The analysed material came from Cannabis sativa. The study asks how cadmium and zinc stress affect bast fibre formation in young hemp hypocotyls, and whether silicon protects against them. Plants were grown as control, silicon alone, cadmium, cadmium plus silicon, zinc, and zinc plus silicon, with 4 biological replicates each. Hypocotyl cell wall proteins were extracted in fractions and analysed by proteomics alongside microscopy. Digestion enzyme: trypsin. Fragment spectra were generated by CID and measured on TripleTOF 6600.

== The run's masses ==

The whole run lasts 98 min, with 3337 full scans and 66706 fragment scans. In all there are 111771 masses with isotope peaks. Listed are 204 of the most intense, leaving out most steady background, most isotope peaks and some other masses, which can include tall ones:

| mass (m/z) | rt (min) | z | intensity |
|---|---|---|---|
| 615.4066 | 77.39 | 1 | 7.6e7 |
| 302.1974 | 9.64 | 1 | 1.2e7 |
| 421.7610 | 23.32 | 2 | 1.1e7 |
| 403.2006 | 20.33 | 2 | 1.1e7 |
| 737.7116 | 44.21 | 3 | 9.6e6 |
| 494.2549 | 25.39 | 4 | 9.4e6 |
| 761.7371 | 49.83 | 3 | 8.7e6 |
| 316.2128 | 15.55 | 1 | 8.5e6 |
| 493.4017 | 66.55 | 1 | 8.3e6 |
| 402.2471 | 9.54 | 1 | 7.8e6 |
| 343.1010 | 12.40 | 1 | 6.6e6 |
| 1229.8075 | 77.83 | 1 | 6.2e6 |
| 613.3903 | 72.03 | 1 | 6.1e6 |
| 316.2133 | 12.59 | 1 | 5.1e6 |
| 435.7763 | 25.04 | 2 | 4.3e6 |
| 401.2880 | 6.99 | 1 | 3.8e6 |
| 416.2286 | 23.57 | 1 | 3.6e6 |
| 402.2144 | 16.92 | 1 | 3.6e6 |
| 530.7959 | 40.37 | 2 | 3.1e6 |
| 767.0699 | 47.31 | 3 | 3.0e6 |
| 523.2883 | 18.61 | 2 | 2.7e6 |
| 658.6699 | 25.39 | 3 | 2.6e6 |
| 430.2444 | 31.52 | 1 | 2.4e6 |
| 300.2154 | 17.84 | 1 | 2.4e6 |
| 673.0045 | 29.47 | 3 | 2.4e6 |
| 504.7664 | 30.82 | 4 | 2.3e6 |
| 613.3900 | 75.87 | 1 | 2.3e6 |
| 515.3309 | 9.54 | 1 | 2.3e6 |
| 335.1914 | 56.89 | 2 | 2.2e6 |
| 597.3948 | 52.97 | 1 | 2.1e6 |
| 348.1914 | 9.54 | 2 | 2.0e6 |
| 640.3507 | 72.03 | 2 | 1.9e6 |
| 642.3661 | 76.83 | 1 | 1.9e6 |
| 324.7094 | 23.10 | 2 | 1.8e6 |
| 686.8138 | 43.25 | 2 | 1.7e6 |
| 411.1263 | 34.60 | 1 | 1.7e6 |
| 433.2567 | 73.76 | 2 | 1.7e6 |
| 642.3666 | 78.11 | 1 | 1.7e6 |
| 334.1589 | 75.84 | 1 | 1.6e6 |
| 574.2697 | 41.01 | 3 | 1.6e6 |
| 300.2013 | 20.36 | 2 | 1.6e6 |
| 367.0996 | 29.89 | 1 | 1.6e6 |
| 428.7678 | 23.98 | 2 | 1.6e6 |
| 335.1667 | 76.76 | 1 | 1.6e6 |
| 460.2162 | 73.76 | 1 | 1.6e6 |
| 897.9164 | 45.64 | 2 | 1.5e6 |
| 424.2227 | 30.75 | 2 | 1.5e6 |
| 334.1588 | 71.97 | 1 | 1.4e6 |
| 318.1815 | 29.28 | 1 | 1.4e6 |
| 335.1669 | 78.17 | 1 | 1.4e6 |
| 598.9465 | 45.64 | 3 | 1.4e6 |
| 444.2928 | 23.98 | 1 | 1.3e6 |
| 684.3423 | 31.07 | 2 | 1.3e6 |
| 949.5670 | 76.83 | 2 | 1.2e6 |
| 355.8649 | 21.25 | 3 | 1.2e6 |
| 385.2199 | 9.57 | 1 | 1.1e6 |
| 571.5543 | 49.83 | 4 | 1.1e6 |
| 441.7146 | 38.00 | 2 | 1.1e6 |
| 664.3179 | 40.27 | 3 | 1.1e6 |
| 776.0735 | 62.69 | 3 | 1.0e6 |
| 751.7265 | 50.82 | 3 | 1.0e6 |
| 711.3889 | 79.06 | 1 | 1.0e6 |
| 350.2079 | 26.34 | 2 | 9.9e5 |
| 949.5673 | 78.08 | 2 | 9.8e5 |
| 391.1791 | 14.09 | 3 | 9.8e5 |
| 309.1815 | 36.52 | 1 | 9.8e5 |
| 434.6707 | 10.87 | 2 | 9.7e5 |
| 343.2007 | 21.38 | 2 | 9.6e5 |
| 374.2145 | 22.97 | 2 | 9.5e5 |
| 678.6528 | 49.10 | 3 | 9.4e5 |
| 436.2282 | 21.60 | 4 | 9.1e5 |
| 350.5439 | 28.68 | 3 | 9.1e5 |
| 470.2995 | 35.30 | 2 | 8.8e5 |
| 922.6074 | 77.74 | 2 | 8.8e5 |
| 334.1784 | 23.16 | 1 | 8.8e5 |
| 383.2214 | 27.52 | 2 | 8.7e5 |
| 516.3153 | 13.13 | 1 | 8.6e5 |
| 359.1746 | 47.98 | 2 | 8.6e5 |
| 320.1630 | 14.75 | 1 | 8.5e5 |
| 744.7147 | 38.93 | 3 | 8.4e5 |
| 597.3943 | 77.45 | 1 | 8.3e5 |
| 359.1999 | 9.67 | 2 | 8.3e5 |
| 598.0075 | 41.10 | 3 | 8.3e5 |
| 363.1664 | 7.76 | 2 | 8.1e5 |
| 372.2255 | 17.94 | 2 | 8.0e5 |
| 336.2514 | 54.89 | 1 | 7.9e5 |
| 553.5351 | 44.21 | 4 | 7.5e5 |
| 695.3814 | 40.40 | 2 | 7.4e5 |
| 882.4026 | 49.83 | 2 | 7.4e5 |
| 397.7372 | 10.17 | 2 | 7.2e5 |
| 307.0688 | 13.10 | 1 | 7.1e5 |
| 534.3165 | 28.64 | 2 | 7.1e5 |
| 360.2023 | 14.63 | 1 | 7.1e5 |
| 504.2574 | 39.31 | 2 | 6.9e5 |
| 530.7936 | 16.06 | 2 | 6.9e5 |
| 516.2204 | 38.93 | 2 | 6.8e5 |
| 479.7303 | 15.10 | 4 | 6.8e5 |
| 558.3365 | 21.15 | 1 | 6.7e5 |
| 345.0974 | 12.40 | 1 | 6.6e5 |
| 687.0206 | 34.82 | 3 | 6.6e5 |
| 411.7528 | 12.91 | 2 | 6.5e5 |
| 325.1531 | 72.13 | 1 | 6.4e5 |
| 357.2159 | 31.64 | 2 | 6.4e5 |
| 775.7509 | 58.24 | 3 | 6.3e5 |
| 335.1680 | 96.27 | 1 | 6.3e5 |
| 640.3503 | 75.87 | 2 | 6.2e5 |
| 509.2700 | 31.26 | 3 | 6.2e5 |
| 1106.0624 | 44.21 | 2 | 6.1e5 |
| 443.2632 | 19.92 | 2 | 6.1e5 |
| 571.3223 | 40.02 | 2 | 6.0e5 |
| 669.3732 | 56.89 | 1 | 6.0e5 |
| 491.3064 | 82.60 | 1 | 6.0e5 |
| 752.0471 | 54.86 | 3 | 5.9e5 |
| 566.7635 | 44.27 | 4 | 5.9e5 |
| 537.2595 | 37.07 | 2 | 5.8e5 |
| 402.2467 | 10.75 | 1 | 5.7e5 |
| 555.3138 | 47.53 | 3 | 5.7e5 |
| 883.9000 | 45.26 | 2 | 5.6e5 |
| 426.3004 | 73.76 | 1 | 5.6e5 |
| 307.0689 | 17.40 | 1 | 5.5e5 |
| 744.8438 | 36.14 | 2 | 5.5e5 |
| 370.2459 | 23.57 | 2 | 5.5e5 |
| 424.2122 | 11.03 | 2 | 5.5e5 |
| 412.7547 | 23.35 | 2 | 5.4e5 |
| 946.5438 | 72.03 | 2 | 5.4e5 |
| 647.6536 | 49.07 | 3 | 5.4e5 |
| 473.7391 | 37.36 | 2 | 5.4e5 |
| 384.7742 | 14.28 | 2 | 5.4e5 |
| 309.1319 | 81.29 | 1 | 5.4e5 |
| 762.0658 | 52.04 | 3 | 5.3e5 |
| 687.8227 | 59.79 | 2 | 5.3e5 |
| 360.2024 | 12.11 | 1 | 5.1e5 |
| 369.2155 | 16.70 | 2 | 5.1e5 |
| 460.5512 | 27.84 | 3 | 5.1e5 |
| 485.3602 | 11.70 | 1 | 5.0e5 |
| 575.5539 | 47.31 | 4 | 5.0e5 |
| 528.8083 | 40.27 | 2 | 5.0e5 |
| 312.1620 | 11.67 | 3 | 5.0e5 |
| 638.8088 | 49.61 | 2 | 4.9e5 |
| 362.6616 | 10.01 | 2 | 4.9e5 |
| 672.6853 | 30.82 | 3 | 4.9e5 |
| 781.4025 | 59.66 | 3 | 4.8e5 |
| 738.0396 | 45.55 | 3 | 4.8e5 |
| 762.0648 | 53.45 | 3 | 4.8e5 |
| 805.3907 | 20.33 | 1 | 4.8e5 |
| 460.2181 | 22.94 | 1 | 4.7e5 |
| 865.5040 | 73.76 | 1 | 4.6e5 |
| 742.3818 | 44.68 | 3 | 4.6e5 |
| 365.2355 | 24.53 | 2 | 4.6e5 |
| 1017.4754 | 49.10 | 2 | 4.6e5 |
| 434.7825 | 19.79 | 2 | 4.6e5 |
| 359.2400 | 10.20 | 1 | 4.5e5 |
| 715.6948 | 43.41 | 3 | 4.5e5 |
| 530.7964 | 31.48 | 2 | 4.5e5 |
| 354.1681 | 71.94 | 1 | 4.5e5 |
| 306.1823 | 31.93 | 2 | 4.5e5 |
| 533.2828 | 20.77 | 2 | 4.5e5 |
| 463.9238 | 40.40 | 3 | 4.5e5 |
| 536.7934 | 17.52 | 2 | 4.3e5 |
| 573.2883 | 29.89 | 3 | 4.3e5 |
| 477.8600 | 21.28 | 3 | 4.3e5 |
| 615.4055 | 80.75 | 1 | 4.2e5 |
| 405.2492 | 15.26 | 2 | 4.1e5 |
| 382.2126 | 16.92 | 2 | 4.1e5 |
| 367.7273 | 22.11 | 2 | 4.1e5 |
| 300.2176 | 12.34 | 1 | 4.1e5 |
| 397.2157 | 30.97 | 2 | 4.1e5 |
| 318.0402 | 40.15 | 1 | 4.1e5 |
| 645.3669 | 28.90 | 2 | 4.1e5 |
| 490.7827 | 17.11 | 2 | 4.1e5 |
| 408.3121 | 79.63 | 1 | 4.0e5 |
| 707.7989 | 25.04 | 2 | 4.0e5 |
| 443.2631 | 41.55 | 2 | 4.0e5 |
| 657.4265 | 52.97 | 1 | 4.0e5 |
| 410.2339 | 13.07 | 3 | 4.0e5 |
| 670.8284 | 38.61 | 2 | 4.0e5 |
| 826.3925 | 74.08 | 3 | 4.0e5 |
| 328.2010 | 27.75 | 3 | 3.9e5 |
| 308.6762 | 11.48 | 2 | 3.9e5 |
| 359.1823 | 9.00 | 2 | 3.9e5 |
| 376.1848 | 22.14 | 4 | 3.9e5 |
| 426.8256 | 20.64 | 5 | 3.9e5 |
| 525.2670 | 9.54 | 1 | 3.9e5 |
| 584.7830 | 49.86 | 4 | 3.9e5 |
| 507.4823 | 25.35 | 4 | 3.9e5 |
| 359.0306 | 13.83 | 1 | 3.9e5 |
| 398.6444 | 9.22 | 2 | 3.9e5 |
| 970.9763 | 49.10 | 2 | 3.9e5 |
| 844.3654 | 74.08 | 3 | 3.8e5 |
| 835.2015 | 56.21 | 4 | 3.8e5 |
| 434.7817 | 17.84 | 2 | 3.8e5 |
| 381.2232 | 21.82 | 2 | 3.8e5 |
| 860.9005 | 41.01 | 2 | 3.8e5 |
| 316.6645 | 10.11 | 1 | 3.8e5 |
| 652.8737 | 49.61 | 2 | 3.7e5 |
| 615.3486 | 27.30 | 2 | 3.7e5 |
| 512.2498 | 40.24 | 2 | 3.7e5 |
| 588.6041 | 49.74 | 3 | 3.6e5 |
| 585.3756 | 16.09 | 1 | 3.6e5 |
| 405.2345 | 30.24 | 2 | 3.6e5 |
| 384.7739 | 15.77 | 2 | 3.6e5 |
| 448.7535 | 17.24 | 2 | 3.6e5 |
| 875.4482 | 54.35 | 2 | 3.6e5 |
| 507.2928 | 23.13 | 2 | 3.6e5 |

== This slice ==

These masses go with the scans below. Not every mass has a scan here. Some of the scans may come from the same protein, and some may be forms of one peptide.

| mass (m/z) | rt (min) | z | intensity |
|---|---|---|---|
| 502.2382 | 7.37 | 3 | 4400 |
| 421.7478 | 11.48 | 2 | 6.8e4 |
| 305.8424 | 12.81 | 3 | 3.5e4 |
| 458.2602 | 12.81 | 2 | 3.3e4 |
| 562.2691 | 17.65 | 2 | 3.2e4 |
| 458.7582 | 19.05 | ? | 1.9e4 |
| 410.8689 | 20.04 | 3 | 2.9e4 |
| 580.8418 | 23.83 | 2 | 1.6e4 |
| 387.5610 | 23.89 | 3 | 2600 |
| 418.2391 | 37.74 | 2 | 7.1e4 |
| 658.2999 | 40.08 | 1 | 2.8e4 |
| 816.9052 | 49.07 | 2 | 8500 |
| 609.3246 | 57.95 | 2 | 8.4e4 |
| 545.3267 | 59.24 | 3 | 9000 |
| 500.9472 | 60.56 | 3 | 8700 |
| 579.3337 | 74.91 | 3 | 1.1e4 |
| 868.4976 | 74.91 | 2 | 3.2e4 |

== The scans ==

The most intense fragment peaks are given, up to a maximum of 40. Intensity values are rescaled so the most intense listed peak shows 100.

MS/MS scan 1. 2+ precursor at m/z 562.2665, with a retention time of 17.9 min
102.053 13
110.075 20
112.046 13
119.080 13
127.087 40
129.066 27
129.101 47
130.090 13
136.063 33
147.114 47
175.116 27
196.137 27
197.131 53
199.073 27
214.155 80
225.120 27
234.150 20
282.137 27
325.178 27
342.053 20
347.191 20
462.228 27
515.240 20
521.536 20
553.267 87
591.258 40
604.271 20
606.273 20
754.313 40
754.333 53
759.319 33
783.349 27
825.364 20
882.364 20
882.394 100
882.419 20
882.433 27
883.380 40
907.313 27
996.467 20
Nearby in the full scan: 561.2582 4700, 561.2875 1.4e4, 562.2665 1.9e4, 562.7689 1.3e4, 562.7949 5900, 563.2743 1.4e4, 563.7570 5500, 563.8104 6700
Labelled peaks:
147.114: y1 +K
347.191: y3 +AE
462.228: y4 +D
591.258: y5 +E
754.333: y6 +Y
825.364: y7 +A
882.394: y8 +G
225.120: b2-NH3
759.319: b7-H2O
214.155: a2
553.267: precursor-H2O^2
129.066: internal GA
Rank 1: QIGAYEDAEK, confident
From: Large ribosomal subunit protein uL4 C-terminal domain-containing protein (F8388_008931, A0A7J6H8B3)

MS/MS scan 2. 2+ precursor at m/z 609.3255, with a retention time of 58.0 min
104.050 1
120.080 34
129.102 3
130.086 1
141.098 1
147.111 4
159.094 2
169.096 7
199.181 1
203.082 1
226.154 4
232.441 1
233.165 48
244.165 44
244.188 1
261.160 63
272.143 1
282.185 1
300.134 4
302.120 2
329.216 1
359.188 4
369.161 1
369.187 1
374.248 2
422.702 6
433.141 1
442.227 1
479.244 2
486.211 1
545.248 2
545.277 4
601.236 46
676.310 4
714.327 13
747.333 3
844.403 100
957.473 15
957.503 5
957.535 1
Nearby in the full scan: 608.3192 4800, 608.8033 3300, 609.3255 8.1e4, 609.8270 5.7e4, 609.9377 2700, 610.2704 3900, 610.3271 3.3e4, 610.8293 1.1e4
Labelled peaks:
147.111: y1 +K
244.165: y2 +P
359.188: y3 +D
545.277: y4 +W
676.310: y5 +M
844.403: y7 +PA
422.702: y7^2
957.473: y8 +L
479.244: y8^2
261.160: b2 +FL
374.248: b3 +L
129.102: y1-H2O
130.086: y1-NH3
226.154: y2-H2O
233.165: a2
169.096: internal PA
203.082: internal AM
300.134: internal PAM
104.050: imm M
120.080: imm F
159.094: imm W
Rank 1: FLLPAMWDPK, confident
From: Protein EXORDIUM-like 2 (A0AB40E698)

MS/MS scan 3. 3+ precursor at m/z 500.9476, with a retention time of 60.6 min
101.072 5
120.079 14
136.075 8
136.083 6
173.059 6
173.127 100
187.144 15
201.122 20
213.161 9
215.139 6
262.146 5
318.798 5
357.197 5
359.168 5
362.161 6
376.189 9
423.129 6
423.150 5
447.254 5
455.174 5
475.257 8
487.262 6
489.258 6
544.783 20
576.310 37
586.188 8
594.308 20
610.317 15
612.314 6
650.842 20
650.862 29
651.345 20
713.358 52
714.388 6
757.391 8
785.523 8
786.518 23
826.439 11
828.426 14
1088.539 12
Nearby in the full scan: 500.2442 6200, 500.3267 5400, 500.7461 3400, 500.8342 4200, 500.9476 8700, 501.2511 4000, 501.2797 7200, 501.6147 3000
Labelled peaks:
262.146: y2 +SR
376.189: y3 +N
576.310: y5 +SL
713.358: y6 +H
826.439: y7 +I
487.262: y8^2 +F
1088.539: y9 +D
544.783: y9^2
594.308: y10^2 +V
650.862: y11^2 +I
201.122: b2 +SI
359.168: y3-NH3
173.127: a2
120.079: imm F
Rank 1: SIIVDFIHSLNSR, confident
From: Protein EXORDIUM-like 2 (A0AB40E698)

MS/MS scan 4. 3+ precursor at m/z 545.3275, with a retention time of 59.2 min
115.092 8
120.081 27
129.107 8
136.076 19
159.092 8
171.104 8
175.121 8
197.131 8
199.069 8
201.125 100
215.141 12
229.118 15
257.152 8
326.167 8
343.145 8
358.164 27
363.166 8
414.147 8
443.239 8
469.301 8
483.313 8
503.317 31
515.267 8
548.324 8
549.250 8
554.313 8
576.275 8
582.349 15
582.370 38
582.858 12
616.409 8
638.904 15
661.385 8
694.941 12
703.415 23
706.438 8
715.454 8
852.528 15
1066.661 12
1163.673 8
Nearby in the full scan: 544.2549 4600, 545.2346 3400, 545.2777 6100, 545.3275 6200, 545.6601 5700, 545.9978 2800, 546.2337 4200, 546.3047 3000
Labelled peaks:
503.317: y5
616.409: y6 +L
852.528: y8 +HV
483.313: y9^2 +I
1066.661: y10 +T
582.370: y11^2 +P
638.904: y12^2 +I
703.415: y13^2 +E
229.118: b2 +DL
358.164: b3 +E
215.141: y4-NH3^2
201.125: a2
548.324: internal PTIHV
Rank 1: DLEIPTIHVLGSLVK, confident
From: Carboxypeptidase (A0A803RA19)

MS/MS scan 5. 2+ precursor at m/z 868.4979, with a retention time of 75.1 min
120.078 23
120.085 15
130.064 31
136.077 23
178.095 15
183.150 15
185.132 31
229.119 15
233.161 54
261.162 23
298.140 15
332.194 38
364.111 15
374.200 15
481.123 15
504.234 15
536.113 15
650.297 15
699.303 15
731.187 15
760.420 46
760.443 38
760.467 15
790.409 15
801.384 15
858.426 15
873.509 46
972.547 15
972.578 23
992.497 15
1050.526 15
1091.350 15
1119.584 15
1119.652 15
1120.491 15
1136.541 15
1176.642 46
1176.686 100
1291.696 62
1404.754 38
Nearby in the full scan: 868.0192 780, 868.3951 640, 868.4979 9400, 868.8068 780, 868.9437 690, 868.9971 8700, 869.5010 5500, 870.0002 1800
Labelled peaks:
760.443: y6
873.509: y7 +L
972.578: y8 +V
1119.652: y9 +F
1176.686: y10 +G
1291.696: y11 +D
1404.754: y12 +L
261.162: b2 +FL
332.194: b3 +A
233.161: a2
229.119: internal LD
120.078: imm F
Rank 1: FLALDGFVLPLVFER, confident
From: Uncharacterized protein (G4B88_019667, A0A7J6HRQ7)

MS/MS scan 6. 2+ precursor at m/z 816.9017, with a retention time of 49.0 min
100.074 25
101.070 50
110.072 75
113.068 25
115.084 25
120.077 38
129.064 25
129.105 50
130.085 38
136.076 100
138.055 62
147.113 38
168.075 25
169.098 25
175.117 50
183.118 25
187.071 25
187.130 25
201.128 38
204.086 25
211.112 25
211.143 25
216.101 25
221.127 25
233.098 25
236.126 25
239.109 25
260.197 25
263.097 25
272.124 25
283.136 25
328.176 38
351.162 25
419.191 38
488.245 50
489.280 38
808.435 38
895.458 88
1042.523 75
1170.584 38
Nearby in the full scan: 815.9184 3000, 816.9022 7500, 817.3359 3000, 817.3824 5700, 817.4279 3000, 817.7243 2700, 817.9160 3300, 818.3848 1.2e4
Labelled peaks:
175.117: y1 +R
489.280: y4 +TVN
808.435: y7 +GYV
895.458: y8 +S
1042.523: y9 +F
1170.584: y10 +Q
101.070: imm Q
136.076: imm Y
Rank 1: VTFDQFSGYVTVNR, probable
From: Carboxypeptidase (F8388_010137, A0A7J6GS12)

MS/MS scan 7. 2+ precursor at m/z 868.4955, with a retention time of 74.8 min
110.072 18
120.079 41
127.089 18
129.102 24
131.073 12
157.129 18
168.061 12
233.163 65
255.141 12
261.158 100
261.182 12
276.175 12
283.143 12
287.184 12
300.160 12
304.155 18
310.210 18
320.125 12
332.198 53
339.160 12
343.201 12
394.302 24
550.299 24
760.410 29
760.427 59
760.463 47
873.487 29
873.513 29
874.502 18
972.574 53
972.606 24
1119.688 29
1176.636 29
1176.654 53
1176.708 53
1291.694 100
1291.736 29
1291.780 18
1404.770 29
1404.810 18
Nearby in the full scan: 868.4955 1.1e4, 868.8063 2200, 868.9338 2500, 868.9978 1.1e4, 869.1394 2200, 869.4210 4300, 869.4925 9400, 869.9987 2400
The same precursor as scan 5 and at about the same time. Recurring here: scan 5's b2, b3, y6, y7, y8, y11 and y12.
Labelled peaks:
304.155: y2 +ER
550.299: y4 +VF
760.427: y6 +PL
873.513: y7 +L
972.574: y8 +V
1176.654: y10 +GF
1291.694: y11 +D
1404.770: y12 +L
261.158: b2 +FL
332.198: b3 +A
233.163: a2
310.210: internal VLP
120.079: imm F
Rank 1: FLALDGFVLPLVFER, confident
From: Uncharacterized protein (G4B88_019667, A0A7J6HRQ7)

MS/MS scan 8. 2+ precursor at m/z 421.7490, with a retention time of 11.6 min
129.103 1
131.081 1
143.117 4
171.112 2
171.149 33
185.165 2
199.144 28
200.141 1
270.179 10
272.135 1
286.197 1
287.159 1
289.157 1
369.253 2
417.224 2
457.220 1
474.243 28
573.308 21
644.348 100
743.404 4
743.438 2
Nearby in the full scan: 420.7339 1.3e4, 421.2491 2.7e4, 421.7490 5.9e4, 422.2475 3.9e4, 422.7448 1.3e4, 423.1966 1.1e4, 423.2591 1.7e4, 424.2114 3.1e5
Labelled peaks:
289.157: y3 +GGR
417.224: y4 +Q
474.243: y5 +G
573.308: y6 +V
287.159: y6^2
644.348: y7 +A
743.404: y8 +V
199.144: b2 +VV
270.179: b3 +A
369.253: b4 +V
272.135: y3-NH3
457.220: y5-NH3
171.149: a2
143.117: internal VA-CO
171.112: internal VA
Rank 1: VVAVGQGGR, confident
From: Protein groES (G4B88_027555, A0A7J6G670)

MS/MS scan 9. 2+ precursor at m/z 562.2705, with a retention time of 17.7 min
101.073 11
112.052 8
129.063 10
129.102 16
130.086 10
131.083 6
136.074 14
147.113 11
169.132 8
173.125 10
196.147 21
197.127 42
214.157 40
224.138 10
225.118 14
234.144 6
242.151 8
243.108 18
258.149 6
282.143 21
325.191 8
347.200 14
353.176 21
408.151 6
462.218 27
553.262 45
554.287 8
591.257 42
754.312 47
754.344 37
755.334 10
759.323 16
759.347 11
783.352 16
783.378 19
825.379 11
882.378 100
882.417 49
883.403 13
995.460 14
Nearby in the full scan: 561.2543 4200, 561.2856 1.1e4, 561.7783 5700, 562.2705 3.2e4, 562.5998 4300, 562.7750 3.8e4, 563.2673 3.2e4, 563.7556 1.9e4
The same precursor as scan 1 and at about the same time. Recurring here: that scan's y1, y4, y5, y7 and y8.
Labelled peaks:
147.113: y1 +K
462.218: y4 +DAE
591.257: y5 +E
754.312: y6 +Y
825.379: y7 +A
882.378: y8 +G
995.460: y9 +I
242.151: b2 +QI
129.102: y1-H2O
130.086: y1-NH3
258.149: y2-H2O
224.138: b2-H2O
225.118: b2-NH3
282.143: b3-NH3
353.176: b4-NH3
759.323: b7-H2O
101.073: a1
214.157: a2
553.262: precursor-H2O^2
136.074: imm Y
Rank 1: QIGAYEDAEK, confident
From: Large ribosomal subunit protein uL4 C-terminal domain-containing protein (F8388_008931, A0A7J6H8B3)

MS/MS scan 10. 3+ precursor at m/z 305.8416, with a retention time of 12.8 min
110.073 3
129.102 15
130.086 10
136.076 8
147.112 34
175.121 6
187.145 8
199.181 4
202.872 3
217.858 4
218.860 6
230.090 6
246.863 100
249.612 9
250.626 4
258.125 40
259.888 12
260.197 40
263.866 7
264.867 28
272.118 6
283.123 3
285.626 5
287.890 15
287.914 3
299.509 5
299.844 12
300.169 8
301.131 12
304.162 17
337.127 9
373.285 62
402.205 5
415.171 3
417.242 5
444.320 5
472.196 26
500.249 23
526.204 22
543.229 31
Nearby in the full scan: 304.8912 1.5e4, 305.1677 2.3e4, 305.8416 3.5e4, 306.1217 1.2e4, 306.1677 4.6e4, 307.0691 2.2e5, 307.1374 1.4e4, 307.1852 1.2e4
Labelled peaks:
147.112: y1 +K
260.197: y2 +L
373.285: y3 +L
187.145: y3^2
444.320: y4 +A
301.131: b2 +YH
415.171: b3 +N
472.196: b4 +G
543.229: b5 +A
272.118: b5^2
129.102: y1-H2O
130.086: y1-NH3
283.123: b2-H2O
526.204: b5-NH3
300.169: precursor-NH3^3
110.073: imm H
136.076: imm Y
Rank 1: YHNGALLK, confident
From: Protein EXORDIUM-like 2 (A0AB40E698)

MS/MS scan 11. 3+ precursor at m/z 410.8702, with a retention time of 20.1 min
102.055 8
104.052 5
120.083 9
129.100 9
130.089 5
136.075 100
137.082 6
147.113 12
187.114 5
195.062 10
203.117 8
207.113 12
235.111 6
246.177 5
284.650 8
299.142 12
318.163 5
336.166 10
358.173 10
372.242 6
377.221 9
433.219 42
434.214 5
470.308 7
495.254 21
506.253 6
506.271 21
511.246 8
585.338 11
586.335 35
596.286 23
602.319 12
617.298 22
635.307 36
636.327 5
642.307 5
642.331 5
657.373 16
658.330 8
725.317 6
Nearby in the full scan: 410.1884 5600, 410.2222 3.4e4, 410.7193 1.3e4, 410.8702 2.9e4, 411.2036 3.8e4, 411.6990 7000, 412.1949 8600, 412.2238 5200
Labelled peaks:
147.113: y1 +K
246.177: y2 +V
377.221: y3 +M
506.271: y4 +E
635.307: y5 +E
318.163: y5^2
336.166: b3 +THP
433.219: b4 +P
596.286: b5 +Y
725.317: b6 +E
130.089: y1-NH3
617.298: y5-H2O
102.055: imm E
104.052: imm M
136.075: imm Y
Rank 1: THPPYEEMVK, confident
From: H15 domain-containing protein (F8388_009392, A0A7J6EK83)

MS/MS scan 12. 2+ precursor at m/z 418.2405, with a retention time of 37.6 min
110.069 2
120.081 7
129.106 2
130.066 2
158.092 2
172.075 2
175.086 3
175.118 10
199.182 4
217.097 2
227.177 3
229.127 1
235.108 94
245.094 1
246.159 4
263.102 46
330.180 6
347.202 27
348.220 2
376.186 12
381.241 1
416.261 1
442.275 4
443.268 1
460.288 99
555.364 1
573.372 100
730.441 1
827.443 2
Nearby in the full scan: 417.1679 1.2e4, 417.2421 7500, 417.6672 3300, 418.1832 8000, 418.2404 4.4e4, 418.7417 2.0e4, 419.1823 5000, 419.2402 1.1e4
Labelled peaks:
175.118: y1 +R
246.159: y2 +A
347.202: y3 +T
460.288: y4 +L
573.372: y5 +L
263.102: b2 +DF
376.186: b3 +L
158.092: y1-NH3
229.127: y2-NH3
330.180: y3-NH3
442.275: y4-H2O
555.364: y5-H2O
245.094: b2-H2O
235.108: a2
199.182: internal LL-CO
227.177: internal LL
120.081: imm F
Rank 1: DFLLTAR, confident
From: 60S ribosomal protein L38 (A0A803QF72)

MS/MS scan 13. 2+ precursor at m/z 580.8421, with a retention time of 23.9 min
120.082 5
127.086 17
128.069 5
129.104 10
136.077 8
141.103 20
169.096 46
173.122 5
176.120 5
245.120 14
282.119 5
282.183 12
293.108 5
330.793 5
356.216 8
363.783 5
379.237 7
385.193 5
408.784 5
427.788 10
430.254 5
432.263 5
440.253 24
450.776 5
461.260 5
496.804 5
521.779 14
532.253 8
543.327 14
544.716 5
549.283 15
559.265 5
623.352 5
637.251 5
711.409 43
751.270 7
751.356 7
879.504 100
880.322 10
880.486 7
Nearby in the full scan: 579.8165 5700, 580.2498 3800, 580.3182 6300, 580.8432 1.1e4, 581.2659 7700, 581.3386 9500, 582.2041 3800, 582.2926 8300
Labelled peaks:
543.327: y5
711.409: y7 +PA
356.216: y7^2
879.504: y9 +PA
440.253: y9^2
496.804: y10^2 +I
169.096: b2 +AP
282.183: b3 +I
379.237: b4 +P
432.263: b5-H2O
141.103: a2
Rank 1: APIPAPAPATVR, probable
From: Uncharacterized protein (G4B88_013821, A0A7J6I2Y8)

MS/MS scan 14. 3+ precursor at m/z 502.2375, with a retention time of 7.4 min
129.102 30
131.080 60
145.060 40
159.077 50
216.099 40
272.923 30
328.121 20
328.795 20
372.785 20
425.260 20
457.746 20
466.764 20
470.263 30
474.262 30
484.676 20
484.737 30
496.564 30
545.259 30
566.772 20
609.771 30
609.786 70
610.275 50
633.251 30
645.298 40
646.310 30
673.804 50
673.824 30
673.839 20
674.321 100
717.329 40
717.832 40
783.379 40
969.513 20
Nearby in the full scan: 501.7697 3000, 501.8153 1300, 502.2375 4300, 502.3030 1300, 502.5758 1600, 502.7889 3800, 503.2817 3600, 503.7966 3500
Labelled peaks:
783.379: y7
484.737: y9^2 +NA
609.786: y11^2 +SY
645.298: y12^2 +A
673.804: y13^2 +G
717.329: y14^2 +S
159.077: b2 +AS
216.099: b3 +G
129.102: y1-H2O
633.251: b7-H2O
131.080: a2
496.564: precursor-NH3^3
145.060: internal SG
717.832: y14^2 iso1
Rank 1: ASGASYNAHGDNGRK, probable
From: Protein EXORDIUM-like 2 (A0AB40E698)

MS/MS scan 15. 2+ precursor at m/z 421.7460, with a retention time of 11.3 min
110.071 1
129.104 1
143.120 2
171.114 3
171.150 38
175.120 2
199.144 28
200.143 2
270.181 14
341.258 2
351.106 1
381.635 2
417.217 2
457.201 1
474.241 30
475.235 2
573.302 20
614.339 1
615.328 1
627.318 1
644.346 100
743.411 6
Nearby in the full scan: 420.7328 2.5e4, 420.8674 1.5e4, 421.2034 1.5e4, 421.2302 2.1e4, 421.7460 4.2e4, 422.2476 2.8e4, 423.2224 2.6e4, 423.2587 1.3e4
The same precursor as scan 8 and at about the same time. Recurring here: that scan's b2, b3, y4, y5, y6, y7 and y8.
Labelled peaks:
175.120: y1 +R
417.217: y4 +QGG
474.241: y5 +G
573.302: y6 +V
644.346: y7 +A
743.411: y8 +V
199.144: b2 +VV
270.181: b3 +A
627.318: y7-NH3
171.150: a2
171.114: internal VA
Rank 1: VVAVGQGGR, confident
From: Protein groES (G4B88_027555, A0A7J6G670)

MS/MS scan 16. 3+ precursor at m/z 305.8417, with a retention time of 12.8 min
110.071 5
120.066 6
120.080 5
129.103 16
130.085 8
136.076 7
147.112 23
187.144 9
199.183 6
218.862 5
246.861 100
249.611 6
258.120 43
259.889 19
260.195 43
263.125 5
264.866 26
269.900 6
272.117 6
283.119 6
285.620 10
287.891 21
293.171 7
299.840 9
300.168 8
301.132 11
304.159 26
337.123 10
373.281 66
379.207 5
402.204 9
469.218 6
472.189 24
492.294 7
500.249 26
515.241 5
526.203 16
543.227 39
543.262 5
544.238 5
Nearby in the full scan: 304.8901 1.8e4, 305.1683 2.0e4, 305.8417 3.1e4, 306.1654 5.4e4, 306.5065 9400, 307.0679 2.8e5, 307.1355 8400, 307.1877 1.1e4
The same precursor as scan 10 and at about the same time. Shared peaks include scan 10's b2, b4, b5, b5^2, y1, y2, y3 and y3^2.
Labelled peaks:
147.112: y1 +K
260.195: y2 +L
373.281: y3 +L
187.144: y3^2
301.132: b2 +YH
472.189: b4 +NG
543.227: b5 +A
272.117: b5^2
130.085: y1-NH3
283.119: b2-H2O
526.203: b5-NH3
299.840: precursor-H2O^3
300.168: precursor-NH3^3
110.071: imm H
136.076: imm Y
Rank 1: YHNGALLK, probable
From: Protein EXORDIUM-like 2 (A0AB40E698)

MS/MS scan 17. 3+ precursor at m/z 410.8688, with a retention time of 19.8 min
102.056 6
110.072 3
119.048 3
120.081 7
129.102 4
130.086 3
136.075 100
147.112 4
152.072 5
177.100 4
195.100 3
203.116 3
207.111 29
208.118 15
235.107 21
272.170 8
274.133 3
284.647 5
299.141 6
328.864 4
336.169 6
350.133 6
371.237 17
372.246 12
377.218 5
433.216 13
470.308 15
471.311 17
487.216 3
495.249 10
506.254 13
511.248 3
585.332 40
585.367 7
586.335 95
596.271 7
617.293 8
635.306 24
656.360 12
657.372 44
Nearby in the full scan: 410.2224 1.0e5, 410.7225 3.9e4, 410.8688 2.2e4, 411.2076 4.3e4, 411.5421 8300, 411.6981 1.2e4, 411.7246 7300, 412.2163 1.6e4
Same precursor as scan 11 and at about the same time. Recurring here: that scan's b3, b4, y1, y3 and y5.
Labelled peaks:
147.112: y1 +K
377.218: y3 +MV
506.254: y4 +E
635.306: y5 +E
336.169: b3 +THP
433.216: b4 +P
596.271: b5 +Y
129.102: y1-H2O
130.086: y1-NH3
617.293: y5-H2O
487.216: internal PPYE
102.056: imm E
110.072: imm H
136.075: imm Y
Rank 1: THPPYEEMVK, confident
From: H15 domain-containing protein (F8388_009392, A0A7J6EK83)

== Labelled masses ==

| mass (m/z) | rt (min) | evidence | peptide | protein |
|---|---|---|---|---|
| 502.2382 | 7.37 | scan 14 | ASGASYNAHGDNGRK | Protein EXORDIUM-like 2 (A0AB40E698) |
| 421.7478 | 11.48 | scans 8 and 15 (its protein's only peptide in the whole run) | VVAVGQGGR | Protein groES (A0A7J6G670) (rests on one peptide) |
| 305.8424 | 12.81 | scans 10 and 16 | YHNGALLK | Protein EXORDIUM-like 2 (A0AB40E698) |
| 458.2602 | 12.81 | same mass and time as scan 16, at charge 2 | YHNGALLK | Protein EXORDIUM-like 2 (A0AB40E698) |
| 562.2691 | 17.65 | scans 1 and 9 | QIGAYEDAEK | Large ribosomal subunit protein uL4 C-terminal domain-containing protein (A0A7J6H8B3) |
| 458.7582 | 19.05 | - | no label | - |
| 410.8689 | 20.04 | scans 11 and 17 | THPPYEEMVK | H15 domain-containing protein (A0A7J6EK83) |
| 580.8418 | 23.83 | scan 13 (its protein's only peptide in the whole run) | APIPAPAPATVR | Uncharacterized protein (A0A7J6I2Y8) (rests on one peptide) |
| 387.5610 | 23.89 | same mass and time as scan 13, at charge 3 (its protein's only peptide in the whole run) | APIPAPAPATVR | Uncharacterized protein (A0A7J6I2Y8) (rests on one peptide) |
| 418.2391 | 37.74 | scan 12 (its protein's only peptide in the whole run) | DFLLTAR | 60S ribosomal protein L38 (A0A803QF72) (rests on one peptide) |
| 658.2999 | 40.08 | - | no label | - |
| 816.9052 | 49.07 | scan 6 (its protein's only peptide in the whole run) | VTFDQFSGYVTVNR | Carboxypeptidase (A0A7J6GS12) (rests on one peptide) |
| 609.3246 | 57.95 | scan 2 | FLLPAMWDPK | Protein EXORDIUM-like 2 (A0AB40E698) |
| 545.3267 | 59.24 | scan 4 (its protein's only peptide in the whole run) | DLEIPTIHVLGSLVK | Carboxypeptidase (A0A803RA19) (rests on one peptide) |
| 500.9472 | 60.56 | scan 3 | SIIVDFIHSLNSR | Protein EXORDIUM-like 2 (A0AB40E698) |
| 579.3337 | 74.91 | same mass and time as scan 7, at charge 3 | FLALDGFVLPLVFER | Uncharacterized protein (A0A7J6HRQ7) |
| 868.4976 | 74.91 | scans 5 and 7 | FLALDGFVLPLVFER | Uncharacterized protein (A0A7J6HRQ7) |

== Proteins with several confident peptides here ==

- Scans 2, 3, 10, 14 and 16: 4 peptides of Protein EXORDIUM-like 2 (A0AB40E698). These scans cover residues 46-53, 72-84 and 278-302 of its 310 residues.